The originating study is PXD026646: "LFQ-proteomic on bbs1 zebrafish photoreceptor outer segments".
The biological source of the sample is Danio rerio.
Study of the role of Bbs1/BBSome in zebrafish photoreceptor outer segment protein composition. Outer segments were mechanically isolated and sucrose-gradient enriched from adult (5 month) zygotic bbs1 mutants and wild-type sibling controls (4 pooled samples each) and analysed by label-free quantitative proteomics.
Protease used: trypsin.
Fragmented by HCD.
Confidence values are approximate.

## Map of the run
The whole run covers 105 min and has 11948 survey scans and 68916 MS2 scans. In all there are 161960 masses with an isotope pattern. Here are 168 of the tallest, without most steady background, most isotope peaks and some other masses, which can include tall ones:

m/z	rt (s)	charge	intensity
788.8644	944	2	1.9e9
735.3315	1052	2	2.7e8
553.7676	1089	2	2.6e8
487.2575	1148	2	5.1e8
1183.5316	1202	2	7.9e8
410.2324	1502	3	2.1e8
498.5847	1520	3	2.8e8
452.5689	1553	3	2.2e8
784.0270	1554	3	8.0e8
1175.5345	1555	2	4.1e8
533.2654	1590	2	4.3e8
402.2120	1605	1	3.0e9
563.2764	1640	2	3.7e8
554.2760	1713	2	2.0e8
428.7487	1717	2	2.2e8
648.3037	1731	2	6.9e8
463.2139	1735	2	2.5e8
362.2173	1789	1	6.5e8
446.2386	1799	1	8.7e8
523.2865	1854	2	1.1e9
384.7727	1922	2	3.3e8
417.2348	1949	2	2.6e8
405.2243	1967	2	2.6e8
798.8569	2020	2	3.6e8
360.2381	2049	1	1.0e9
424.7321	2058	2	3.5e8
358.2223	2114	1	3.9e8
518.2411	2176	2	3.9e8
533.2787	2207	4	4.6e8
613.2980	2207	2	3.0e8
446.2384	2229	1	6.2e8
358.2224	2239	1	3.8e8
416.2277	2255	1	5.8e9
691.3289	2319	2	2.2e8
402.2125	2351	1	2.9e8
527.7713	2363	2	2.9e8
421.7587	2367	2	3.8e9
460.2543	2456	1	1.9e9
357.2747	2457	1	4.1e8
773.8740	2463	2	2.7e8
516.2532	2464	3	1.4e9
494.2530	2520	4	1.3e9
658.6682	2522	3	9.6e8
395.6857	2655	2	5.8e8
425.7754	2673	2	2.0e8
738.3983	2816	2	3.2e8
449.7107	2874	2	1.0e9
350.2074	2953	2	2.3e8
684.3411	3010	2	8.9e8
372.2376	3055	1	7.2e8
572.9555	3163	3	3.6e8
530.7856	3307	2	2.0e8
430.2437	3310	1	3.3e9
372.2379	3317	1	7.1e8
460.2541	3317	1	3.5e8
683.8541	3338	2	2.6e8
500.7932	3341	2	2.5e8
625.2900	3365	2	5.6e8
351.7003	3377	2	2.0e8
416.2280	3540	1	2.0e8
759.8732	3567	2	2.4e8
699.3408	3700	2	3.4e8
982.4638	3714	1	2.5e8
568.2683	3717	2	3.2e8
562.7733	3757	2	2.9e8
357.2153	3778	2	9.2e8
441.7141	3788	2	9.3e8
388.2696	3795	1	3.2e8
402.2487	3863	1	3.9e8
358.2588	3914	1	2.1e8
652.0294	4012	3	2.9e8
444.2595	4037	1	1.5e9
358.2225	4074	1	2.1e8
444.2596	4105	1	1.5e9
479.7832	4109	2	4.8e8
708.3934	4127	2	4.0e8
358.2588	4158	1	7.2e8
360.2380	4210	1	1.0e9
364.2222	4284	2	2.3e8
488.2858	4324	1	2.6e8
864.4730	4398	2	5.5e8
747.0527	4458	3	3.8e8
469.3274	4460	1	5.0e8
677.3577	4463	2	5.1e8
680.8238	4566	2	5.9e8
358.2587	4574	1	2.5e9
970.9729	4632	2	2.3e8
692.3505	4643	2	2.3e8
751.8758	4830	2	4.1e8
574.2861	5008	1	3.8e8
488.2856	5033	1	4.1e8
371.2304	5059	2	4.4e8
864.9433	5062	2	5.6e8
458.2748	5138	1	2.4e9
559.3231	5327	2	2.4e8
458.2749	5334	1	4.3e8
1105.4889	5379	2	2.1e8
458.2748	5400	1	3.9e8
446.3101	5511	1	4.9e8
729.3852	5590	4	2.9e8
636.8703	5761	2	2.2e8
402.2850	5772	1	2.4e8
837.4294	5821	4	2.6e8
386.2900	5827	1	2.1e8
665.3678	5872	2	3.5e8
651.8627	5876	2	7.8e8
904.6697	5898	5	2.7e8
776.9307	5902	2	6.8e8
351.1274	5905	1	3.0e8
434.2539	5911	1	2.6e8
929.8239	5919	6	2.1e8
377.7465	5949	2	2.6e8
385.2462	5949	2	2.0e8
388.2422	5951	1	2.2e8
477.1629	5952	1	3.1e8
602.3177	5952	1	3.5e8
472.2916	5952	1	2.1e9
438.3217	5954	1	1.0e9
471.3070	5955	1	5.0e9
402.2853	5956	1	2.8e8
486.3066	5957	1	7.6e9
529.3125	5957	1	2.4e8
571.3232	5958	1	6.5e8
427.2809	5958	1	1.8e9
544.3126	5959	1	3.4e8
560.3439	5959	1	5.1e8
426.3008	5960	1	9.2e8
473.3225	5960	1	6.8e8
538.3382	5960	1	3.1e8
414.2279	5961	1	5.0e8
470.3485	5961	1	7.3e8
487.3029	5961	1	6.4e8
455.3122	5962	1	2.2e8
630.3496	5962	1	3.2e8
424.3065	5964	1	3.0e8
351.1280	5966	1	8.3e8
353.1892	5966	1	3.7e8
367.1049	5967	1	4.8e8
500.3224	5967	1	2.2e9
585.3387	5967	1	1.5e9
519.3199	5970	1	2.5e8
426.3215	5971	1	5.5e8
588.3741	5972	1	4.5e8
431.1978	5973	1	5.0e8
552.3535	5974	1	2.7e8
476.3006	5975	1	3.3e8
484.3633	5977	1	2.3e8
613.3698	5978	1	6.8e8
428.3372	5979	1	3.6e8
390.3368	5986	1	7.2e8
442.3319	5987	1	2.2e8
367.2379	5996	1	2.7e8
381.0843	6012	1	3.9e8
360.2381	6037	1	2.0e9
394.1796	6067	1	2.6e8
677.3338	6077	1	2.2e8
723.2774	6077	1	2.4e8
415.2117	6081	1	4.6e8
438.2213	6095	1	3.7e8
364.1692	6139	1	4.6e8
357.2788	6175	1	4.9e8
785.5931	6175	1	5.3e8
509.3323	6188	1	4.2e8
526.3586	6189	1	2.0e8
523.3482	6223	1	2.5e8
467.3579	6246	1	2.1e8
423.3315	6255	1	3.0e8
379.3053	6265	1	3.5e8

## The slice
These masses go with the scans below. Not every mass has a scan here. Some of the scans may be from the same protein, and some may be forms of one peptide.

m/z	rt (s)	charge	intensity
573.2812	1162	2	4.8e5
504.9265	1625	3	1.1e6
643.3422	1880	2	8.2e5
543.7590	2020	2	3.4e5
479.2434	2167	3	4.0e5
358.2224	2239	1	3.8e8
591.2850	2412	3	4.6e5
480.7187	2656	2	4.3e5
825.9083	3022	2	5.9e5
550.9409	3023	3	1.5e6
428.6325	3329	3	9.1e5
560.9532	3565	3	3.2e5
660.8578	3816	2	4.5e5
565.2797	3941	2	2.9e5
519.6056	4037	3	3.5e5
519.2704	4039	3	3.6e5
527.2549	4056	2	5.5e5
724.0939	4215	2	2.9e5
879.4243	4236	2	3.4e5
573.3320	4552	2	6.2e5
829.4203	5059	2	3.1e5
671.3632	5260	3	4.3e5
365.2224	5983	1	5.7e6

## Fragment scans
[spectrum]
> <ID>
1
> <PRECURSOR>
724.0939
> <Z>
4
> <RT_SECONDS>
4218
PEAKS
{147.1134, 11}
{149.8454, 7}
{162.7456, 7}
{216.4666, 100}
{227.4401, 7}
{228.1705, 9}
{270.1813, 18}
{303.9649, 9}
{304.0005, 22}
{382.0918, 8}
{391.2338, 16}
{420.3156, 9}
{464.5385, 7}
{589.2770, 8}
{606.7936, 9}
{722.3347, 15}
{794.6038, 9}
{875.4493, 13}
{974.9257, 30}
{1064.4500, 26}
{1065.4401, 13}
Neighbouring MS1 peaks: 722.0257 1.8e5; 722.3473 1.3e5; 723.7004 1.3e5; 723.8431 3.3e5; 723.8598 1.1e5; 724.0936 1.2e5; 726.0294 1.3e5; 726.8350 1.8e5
Suggested sequence: VKPTVFNSAPQEM(ox)HTDPFQSEDPFK picked at isotope +1
Match probability: 0.60
What each peak is: [(147.1134, "y1"), (228.1705, "b2"), (391.2338, "y3"), (722.3347, "y6"), (974.9257, "y16^2")]

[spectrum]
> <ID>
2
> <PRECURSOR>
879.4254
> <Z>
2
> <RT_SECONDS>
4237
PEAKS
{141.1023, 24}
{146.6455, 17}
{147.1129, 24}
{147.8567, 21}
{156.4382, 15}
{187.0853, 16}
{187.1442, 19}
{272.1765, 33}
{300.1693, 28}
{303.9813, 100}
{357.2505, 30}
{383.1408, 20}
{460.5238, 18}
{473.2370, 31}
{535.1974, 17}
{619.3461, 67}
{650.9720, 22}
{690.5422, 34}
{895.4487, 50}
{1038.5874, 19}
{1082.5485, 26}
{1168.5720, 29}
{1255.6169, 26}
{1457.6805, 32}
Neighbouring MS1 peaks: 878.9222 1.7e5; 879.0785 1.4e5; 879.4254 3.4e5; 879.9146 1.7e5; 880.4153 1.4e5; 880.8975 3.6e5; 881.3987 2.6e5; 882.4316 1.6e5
Suggested sequence: LWDSSSSVGSGEFTGIK picked at isotope +1
Match probability: 0.90
What each peak is: [(147.1129, "y1"), (272.1765, "a2"), (300.1693, "b2"), (895.4487, "y9"), (1168.5720, "y12"), (1255.6169, "y13"), (1457.6805, "y15")]

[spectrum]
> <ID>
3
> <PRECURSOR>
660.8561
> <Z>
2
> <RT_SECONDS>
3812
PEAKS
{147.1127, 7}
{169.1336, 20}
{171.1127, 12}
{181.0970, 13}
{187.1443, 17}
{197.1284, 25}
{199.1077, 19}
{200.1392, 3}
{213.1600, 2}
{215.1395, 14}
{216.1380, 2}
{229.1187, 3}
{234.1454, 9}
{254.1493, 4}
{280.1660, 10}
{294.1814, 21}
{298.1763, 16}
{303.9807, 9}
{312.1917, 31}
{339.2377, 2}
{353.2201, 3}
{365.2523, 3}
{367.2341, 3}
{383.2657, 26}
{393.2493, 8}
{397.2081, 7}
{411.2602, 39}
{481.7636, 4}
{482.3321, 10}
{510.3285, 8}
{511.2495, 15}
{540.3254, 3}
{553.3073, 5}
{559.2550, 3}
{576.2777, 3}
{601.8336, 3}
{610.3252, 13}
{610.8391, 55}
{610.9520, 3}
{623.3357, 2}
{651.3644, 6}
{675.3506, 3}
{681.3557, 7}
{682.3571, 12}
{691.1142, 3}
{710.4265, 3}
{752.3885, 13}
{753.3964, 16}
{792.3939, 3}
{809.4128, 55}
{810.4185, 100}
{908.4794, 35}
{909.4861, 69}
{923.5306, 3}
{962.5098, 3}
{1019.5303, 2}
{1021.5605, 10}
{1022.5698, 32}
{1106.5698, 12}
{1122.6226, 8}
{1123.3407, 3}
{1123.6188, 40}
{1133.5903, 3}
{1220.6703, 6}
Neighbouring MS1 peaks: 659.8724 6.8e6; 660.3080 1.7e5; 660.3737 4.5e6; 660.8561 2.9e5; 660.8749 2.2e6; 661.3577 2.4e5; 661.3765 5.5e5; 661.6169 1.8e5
Suggested sequence: ITSGPLEAELYK
Match probability: 0.75
What each peak is: [(147.1127, "y1"), (187.1443, "a2"), (197.1284, "b2-H2O"), (215.1395, "b2"), (481.7636, "y8^2"), (623.3357, "y5"), (752.3885, "y6"), (962.5098, "y8"), (1019.5303, "y9"), (1106.5698, "y10")]

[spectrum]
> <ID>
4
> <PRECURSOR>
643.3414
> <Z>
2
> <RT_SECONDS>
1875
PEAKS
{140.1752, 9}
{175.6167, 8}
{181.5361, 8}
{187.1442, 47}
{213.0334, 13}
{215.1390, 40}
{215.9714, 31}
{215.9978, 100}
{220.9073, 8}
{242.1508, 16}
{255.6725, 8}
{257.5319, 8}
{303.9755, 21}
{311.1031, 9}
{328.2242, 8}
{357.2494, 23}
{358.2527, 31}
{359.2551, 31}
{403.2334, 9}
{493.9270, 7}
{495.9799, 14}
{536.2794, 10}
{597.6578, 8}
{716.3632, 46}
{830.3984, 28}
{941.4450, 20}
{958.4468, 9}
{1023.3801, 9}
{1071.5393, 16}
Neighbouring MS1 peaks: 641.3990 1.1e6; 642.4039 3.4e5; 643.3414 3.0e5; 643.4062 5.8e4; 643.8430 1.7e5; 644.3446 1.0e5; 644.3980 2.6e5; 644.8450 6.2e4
Suggested sequence: TIIQNPTDQQK
Match probability: 0.99
What each peak is: [(187.1442, "a2"), (215.1390, "b2"), (328.2242, "b3"), (403.2334, "y3"), (536.2794, "y9^2"), (716.3632, "y6"), (830.3984, "y7"), (941.4450, "y8-NH3"), (958.4468, "y8"), (1071.5393, "y9")]

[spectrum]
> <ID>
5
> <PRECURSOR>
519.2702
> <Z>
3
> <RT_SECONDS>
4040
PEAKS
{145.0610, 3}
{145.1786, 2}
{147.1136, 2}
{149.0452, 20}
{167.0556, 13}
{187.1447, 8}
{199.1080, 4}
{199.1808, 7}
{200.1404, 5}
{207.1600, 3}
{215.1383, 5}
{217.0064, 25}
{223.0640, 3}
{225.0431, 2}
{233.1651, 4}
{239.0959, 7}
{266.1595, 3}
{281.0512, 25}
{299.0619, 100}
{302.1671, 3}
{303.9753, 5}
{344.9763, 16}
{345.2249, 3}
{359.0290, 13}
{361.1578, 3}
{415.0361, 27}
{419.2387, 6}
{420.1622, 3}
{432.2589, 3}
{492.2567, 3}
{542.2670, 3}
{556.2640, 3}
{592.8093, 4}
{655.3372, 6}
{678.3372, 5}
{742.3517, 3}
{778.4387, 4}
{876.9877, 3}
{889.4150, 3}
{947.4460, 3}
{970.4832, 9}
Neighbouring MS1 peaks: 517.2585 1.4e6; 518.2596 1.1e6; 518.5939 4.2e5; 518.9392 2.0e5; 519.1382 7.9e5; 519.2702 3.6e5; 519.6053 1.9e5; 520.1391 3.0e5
Suggested sequence: GSNITLSEVLEEHK
Match probability: 0.85
What each peak is: [(145.0610, "b2"), (147.1136, "y1"), (266.1595, "y2-H2O"), (542.2670, "y4"), (592.8093, "y10^2"), (655.3372, "y5"), (970.4832, "y8")]

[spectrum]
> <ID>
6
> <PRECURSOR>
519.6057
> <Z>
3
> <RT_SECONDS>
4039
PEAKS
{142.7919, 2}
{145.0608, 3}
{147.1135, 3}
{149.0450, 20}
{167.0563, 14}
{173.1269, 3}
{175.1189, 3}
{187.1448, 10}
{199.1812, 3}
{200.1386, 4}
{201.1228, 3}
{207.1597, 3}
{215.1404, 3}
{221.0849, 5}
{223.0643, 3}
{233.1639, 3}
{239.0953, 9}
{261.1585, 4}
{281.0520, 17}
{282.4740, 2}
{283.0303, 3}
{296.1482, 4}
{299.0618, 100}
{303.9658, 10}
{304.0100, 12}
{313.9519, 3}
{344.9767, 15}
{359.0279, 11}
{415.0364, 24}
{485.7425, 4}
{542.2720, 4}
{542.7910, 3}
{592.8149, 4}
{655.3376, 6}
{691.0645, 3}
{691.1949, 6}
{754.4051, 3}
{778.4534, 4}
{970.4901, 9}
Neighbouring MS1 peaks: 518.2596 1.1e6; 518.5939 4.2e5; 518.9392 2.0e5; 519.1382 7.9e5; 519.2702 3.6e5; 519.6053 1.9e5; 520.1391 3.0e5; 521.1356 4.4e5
Suggested sequence: GSNITLSEVLEEHK picked at isotope +1
Match probability: 0.85
What each peak is: [(145.0608, "b2"), (147.1135, "y1"), (485.7425, "y8^2"), (592.8149, "y10^2"), (655.3376, "y5"), (754.4051, "y6"), (970.4901, "y8")]

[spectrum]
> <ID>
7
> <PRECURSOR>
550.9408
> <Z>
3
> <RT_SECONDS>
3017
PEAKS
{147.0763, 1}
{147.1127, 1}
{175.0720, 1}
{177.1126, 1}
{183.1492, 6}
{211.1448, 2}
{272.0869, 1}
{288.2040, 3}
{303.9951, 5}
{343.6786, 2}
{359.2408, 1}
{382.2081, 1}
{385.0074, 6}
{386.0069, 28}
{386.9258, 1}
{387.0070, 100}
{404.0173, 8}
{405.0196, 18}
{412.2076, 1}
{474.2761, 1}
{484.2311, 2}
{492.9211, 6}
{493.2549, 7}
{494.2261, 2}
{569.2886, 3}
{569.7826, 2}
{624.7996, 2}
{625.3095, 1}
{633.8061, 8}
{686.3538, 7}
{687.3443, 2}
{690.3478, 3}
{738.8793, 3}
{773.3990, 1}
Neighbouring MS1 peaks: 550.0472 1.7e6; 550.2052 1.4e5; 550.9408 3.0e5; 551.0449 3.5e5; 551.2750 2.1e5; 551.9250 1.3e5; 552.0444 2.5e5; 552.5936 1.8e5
Suggested sequence: SSPIEGLSGHPDDIAR
Match probability: 0.99
What each peak is: [(147.0763, "a2"), (175.0720, "b2"), (343.6786, "y6^2"), (359.2408, "y3"), (412.2076, "y7^2"), (474.2761, "y4"), (484.2311, "y9^2"), (492.9211, "y14^3"), (493.2549, "y14^3 M+1"), (569.2886, "y11^2"), (624.7996, "y12-H2O^2"), (633.8061, "y12^2"), (686.3538, "y6"), (690.3478, "y13^2"), (738.8793, "y14^2"), (773.3990, "y15-H2O^2")]

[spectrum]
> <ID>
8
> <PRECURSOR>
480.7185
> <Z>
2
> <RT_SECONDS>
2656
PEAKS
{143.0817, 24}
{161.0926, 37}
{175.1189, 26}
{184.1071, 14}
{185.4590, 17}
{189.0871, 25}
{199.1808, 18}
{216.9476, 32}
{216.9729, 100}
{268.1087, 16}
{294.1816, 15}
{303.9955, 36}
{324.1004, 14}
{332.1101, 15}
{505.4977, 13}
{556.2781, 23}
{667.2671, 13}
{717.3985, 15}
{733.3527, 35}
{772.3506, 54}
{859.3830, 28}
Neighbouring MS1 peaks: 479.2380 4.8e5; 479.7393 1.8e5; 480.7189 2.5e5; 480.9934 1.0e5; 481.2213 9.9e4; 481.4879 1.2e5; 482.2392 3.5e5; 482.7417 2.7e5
Suggested sequence: TSSEDFFK
Match probability: 0.99
What each peak is: [(161.0926, "a2"), (189.0871, "b2"), (294.1816, "y2"), (332.1101, "int SED"), (556.2781, "y4"), (772.3506, "y6"), (859.3830, "y7")]

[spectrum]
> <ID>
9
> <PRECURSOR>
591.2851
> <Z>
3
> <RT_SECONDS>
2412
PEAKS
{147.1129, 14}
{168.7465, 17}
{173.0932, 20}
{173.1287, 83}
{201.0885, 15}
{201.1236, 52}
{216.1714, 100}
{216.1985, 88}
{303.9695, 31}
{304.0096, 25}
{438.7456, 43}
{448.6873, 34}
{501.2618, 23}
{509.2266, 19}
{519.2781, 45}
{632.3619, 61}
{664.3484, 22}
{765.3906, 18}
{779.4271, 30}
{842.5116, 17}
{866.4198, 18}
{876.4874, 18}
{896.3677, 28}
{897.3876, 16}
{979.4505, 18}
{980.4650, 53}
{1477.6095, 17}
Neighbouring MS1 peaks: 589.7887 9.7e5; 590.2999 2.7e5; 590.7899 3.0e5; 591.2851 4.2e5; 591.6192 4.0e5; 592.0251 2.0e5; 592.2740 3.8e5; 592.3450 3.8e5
Suggested sequence: SHHFASNDPFISTSPK
Match probability: 0.90
What each peak is: [(147.1129, "y1"), (438.7456, "y8^2"), (448.6873, "b8^2"), (509.2266, "b4"), (519.2781, "y5"), (632.3619, "y6"), (779.4271, "y7"), (876.4874, "y8"), (896.3677, "b8")]

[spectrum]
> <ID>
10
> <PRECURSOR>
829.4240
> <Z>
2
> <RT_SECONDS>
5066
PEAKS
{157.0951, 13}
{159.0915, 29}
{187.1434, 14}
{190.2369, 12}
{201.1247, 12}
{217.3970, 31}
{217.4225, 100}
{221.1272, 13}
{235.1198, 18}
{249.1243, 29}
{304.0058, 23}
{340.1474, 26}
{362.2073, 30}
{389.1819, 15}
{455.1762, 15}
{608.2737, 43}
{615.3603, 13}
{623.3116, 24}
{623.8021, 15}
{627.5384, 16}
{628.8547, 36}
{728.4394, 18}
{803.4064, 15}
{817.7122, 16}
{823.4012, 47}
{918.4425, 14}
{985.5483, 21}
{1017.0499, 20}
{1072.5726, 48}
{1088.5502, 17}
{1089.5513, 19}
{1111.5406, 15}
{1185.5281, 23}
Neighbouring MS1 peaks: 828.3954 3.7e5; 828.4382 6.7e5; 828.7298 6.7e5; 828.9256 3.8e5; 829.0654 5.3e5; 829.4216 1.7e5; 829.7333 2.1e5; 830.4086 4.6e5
Suggested sequence: ELDDISQEIAQLQR
Match probability: 0.90
What each peak is: [(340.1474, "b3-H2O"), (455.1762, "b4-H2O"), (615.3603, "y5"), (728.4394, "y6"), (985.5483, "y8"), (1072.5726, "y9")]

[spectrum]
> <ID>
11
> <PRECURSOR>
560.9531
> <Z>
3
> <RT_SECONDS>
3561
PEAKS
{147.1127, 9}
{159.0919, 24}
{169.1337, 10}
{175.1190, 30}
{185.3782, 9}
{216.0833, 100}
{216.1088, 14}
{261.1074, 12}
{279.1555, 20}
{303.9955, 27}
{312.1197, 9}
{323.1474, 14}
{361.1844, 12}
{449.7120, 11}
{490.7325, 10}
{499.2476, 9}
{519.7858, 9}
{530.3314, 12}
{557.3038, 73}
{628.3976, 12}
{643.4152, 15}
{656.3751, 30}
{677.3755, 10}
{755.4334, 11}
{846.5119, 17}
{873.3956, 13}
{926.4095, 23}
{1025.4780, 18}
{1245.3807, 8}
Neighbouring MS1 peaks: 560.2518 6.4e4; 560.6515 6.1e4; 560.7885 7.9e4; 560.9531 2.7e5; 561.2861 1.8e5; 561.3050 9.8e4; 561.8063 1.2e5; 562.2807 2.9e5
Suggested sequence: SSQHSVNWVVPVADR
Match probability: 0.90
What each peak is: [(159.0919, "imm W"), (175.1190, "y1"), (279.1555, "y5^2"), (361.1844, "y3"), (557.3038, "y5"), (656.3751, "y6"), (755.4334, "y7"), (926.4095, "b8"), (1025.4780, "b9")]

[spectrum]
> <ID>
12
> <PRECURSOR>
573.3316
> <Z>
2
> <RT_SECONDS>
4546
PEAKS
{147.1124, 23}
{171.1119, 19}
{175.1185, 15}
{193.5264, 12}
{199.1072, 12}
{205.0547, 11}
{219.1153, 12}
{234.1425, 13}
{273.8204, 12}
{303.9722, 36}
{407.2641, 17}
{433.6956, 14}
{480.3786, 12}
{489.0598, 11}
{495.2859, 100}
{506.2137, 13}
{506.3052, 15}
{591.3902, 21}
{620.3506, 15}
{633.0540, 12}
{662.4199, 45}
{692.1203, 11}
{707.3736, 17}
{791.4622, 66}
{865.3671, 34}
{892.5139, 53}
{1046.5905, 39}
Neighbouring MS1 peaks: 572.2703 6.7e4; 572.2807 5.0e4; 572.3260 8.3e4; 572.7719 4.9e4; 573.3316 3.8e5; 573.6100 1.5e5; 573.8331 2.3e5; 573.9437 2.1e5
Suggested sequence: VGPTEAALFLK
Match probability: 0.99
What each peak is: [(147.1124, "y1"), (171.1119, "int PT-CO"), (199.1072, "int PT"), (407.2641, "y3"), (495.2859, "y9^2"), (591.3902, "y5"), (662.4199, "y6"), (791.4622, "y7"), (892.5139, "y8"), (1046.5905, "y10")]

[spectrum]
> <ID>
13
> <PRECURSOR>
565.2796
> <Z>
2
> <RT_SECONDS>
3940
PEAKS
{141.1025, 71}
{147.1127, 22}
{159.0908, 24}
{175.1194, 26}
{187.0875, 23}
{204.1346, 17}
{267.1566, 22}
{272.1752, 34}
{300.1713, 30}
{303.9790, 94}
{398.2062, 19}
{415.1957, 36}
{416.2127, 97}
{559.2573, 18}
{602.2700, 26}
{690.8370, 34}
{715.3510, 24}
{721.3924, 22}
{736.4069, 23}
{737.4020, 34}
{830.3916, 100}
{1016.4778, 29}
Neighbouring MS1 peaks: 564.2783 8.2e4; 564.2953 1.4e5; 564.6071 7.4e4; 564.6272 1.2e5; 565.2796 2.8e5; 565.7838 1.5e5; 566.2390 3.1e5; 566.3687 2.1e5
Suggested sequence: IWDLADPDGK
Match probability: 0.99
What each peak is: [(147.1127, "y1"), (159.0908, "imm W"), (204.1346, "y2"), (272.1752, "a2"), (300.1713, "b2"), (398.2062, "y4-H2O"), (415.1957, "b3"), (416.2127, "y4"), (602.2700, "y6"), (715.3510, "y7"), (830.3916, "y8"), (1016.4778, "y9")]

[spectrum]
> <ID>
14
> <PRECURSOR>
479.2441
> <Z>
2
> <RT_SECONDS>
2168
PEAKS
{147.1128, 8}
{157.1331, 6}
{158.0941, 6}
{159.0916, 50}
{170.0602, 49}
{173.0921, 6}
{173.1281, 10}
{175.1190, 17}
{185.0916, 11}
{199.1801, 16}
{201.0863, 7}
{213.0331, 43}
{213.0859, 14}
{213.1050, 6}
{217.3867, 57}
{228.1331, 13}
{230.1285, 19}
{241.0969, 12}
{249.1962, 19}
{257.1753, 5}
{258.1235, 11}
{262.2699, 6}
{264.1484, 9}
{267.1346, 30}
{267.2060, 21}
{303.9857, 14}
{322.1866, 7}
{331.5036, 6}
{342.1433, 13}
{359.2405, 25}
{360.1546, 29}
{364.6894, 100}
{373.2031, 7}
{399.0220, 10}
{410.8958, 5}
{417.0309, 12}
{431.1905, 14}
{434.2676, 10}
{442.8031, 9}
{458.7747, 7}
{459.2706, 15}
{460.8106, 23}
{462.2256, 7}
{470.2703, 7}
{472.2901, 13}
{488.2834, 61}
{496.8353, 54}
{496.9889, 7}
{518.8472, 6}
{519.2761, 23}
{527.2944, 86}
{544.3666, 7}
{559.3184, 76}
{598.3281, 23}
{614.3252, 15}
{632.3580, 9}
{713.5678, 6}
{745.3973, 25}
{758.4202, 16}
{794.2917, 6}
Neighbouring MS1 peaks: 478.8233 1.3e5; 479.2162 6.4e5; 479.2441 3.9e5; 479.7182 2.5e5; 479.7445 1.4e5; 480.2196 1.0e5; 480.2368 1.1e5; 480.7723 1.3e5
Suggested sequence: DPFAPSAPR
Match probability: 0.45
What each peak is: [(158.0941, "y1-NH3"), (175.1190, "y1"), (185.0916, "a2"), (213.0859, "b2"), (264.1484, "y5^2"), (342.1433, "b3-H2O"), (360.1546, "b3"), (364.6894, "y7-NH3^2"), (373.2031, "y7^2"), (431.1905, "b4"), (527.2944, "y5"), (598.3281, "y6"), (745.3973, "y7")]

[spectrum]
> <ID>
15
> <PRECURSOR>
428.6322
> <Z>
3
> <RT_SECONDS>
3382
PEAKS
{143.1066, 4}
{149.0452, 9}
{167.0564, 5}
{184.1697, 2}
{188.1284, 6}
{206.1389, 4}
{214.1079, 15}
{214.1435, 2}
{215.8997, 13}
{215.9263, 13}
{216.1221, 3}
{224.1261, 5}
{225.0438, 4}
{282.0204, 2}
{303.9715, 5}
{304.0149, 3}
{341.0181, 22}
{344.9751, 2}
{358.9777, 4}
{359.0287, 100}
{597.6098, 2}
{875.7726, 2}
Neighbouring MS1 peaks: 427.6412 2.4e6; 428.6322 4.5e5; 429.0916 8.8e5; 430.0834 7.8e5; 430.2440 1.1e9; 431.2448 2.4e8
Suggested sequence: none found

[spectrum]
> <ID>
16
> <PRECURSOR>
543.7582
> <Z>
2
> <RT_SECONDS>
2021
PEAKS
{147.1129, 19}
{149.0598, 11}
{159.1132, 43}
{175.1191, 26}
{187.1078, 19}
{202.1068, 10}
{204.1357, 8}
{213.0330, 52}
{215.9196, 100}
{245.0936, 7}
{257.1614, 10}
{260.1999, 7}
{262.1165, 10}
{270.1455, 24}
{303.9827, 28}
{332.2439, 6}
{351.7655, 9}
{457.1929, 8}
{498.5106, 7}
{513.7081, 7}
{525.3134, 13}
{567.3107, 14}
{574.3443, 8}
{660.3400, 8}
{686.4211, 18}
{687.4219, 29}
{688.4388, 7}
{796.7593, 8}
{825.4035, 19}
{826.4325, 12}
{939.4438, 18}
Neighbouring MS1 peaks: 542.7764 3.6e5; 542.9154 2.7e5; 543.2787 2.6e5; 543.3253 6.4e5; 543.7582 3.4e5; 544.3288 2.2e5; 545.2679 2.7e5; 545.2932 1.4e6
Suggested sequence: FNEETYGVK
Match probability: 0.80
What each peak is: [(147.1129, "y1"), (245.0936, "b2-NH3"), (262.1165, "b2"), (567.3107, "y5"), (825.4035, "y7"), (939.4438, "y8")]

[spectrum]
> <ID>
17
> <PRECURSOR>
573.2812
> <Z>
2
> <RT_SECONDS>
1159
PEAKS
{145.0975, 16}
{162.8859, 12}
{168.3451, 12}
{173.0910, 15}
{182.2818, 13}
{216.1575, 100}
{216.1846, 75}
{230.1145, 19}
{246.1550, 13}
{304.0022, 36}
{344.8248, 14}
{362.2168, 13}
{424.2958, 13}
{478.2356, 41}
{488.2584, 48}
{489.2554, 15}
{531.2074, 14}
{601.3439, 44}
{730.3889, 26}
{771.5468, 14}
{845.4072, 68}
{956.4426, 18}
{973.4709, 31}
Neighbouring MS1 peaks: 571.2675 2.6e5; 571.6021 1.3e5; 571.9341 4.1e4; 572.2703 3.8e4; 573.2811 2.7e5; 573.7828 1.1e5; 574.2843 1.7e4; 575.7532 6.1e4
Suggested sequence: ATQDEINQAR
Match probability: 0.99
What each peak is: [(145.0975, "a2"), (173.0910, "b2"), (230.1145, "int TQ"), (246.1550, "y2"), (478.2356, "y8-H2O^2"), (488.2584, "y4"), (601.3439, "y5"), (730.3889, "y6"), (845.4072, "y7"), (956.4426, "y8-NH3"), (973.4709, "y8")]

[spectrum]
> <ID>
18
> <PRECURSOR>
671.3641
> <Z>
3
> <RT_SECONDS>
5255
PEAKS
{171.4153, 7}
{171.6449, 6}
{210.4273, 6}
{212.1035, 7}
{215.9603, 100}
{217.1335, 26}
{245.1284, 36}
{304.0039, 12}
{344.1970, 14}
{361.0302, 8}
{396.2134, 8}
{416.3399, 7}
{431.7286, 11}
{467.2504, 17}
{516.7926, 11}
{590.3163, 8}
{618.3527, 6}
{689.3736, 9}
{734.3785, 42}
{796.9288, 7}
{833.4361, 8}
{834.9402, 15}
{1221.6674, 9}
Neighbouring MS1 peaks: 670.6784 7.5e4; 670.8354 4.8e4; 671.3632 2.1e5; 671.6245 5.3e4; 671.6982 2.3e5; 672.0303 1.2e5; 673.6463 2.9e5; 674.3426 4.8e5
Suggested sequence: PFVPNVHAAVFVPSFQQK
Match probability: 0.90
What each peak is: [(212.1035, "int PN"), (217.1335, "a2"), (245.1284, "b2"), (344.1970, "b3"), (396.2134, "b7^2"), (431.7286, "b8^2"), (467.2504, "b9^2"), (516.7926, "b10^2"), (590.3163, "b11^2"), (734.3785, "y6"), (796.9288, "b15-NH3^2"), (833.4361, "y7"), (834.9402, "y15^2"), (1221.6674, "y11")]

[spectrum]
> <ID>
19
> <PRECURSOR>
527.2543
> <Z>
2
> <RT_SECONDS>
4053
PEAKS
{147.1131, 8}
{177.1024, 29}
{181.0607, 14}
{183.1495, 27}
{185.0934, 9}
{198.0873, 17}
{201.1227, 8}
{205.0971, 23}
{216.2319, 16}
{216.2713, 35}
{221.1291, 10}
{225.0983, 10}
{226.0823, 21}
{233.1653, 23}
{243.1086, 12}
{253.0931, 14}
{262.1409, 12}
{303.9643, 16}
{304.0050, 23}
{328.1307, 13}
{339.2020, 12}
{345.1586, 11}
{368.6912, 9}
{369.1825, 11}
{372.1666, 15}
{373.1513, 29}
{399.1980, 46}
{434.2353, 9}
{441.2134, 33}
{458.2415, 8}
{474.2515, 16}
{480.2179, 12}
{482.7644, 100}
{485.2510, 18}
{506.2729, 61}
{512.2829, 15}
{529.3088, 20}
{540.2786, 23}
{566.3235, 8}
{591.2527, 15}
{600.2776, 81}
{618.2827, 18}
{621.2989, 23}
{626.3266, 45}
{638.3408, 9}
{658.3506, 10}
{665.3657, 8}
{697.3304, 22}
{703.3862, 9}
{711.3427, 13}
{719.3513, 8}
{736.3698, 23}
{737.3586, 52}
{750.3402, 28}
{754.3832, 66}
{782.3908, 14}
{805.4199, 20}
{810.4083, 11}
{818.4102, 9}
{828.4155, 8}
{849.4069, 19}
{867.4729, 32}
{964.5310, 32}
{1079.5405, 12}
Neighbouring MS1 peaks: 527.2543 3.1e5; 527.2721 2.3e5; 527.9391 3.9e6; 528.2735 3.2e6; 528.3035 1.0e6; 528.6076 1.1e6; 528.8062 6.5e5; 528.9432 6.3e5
Suggested sequence: GFVEDPFSR
Match probability: 0.80
What each peak is: [(177.1024, "a2"), (205.0971, "b2"), (506.2729, "y4"), (621.2989, "y5"), (750.3402, "y6"), (849.4069, "y7")]

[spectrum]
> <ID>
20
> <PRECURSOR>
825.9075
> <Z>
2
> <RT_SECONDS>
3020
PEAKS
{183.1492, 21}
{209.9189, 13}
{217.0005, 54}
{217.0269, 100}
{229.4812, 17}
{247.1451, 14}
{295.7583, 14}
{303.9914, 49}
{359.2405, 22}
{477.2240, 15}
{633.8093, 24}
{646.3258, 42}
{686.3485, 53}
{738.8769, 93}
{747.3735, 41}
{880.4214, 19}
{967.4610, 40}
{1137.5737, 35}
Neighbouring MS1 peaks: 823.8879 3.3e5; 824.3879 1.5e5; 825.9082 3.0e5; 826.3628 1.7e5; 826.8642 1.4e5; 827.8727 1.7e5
The same neutral mass as scan 7, at another charge and at about the same time. Recurring here: that scan's y3, y6, y12^2 and y14^2.
Suggested sequence: SSPIEGLSGHPDDIAR
Match probability: 0.90
What each peak is: [(359.2405, "y3"), (633.8093, "y12^2"), (686.3485, "y6"), (738.8769, "y14^2"), (880.4214, "y8"), (967.4610, "y9"), (1137.5737, "y11")]

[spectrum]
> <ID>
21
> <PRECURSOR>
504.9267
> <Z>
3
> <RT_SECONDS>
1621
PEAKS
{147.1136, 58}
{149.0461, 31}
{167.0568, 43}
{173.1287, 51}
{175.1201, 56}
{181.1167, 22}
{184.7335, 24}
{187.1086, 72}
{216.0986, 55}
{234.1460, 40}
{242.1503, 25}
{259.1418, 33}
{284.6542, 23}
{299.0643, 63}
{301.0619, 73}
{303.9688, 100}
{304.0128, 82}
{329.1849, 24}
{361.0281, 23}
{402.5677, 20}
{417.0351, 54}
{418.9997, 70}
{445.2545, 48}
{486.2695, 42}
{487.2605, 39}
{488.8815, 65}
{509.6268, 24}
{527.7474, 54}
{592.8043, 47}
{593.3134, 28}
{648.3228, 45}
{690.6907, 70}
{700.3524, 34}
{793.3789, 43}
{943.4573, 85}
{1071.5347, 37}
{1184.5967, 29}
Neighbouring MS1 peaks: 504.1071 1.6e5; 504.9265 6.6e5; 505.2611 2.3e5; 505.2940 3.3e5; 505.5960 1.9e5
Suggested sequence: LSQIQDSQHEISK
Match probability: 0.90
What each peak is: [(147.1136, "y1"), (173.1287, "a2"), (234.1460, "y2"), (329.1849, "b3"), (527.7474, "y9-NH3^2"), (592.8043, "y10^2"), (648.3228, "y11-NH3^2"), (700.3524, "y12^2"), (943.4573, "y8"), (1071.5347, "y9"), (1184.5967, "y10")]

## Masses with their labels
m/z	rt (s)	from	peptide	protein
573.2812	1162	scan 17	ATQDEINQAR	eps15l1a
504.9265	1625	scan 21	LSQIQDSQHEISK	eps15l1a
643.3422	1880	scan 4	TIIQNPTDQQK	pa2g4a
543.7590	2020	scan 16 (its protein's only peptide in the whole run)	FNEETYGVK (uncertain)	atxn2l, if the peptide is right (rests on one peptide)
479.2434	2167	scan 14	DPFAPSAPR (only a guess)	eps15l1a, if the peptide is right
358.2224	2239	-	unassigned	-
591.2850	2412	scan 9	SHHFASNDPFISTSPK	eps15l1a
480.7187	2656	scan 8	TSSEDFFK	eps15l1a
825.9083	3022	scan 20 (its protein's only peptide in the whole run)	SSPIEGLSGHPDDIAR	atp2b1b (rests on one peptide)
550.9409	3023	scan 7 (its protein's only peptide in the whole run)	SSPIEGLSGHPDDIAR	atp2b1b (rests on one peptide)
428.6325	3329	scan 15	unassigned	-
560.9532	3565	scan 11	SSQHSVNWVVPVADR	eps15l1a
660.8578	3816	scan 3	ITSGPLEAELYK (uncertain)	pa2g4a, if the peptide is right
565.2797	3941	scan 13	IWDLADPDGK	eps15l1a
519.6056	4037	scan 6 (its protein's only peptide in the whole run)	GSNITLSEVLEEHK picked at isotope +1	wdr54 (rests on one peptide)
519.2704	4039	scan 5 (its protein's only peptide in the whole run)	GSNITLSEVLEEHK	wdr54 (rests on one peptide)
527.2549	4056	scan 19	GFVEDPFSR (uncertain)	eps15l1a, if the peptide is right
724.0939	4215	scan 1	VKPTVFNSAPQEM(ox)HTDPFQSEDPFK picked at isotope +1 (uncertain)	eps15l1a, if the peptide is right
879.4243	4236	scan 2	LWDSSSSVGSGEFTGIK picked at isotope +1	eps15l1a
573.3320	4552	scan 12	VGPTEAALFLK	eps15l1a
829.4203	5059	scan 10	ELDDISQEIAQLQR	a variant or close relative of eps15l1a
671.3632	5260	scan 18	PFVPNVHAAVFVPSFQQK	gspt1l
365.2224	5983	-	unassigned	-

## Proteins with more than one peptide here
- Scans 2, 8, 9, 10, 11, 12, 13, 17 and 21: 9 peptides of Epidermal growth factor receptor substrate 15-like 1 isoform X3 (eps15l1a, A0A8M3AMB5) or of its close relatives. Scans 1, 14 and 19 may belong here too.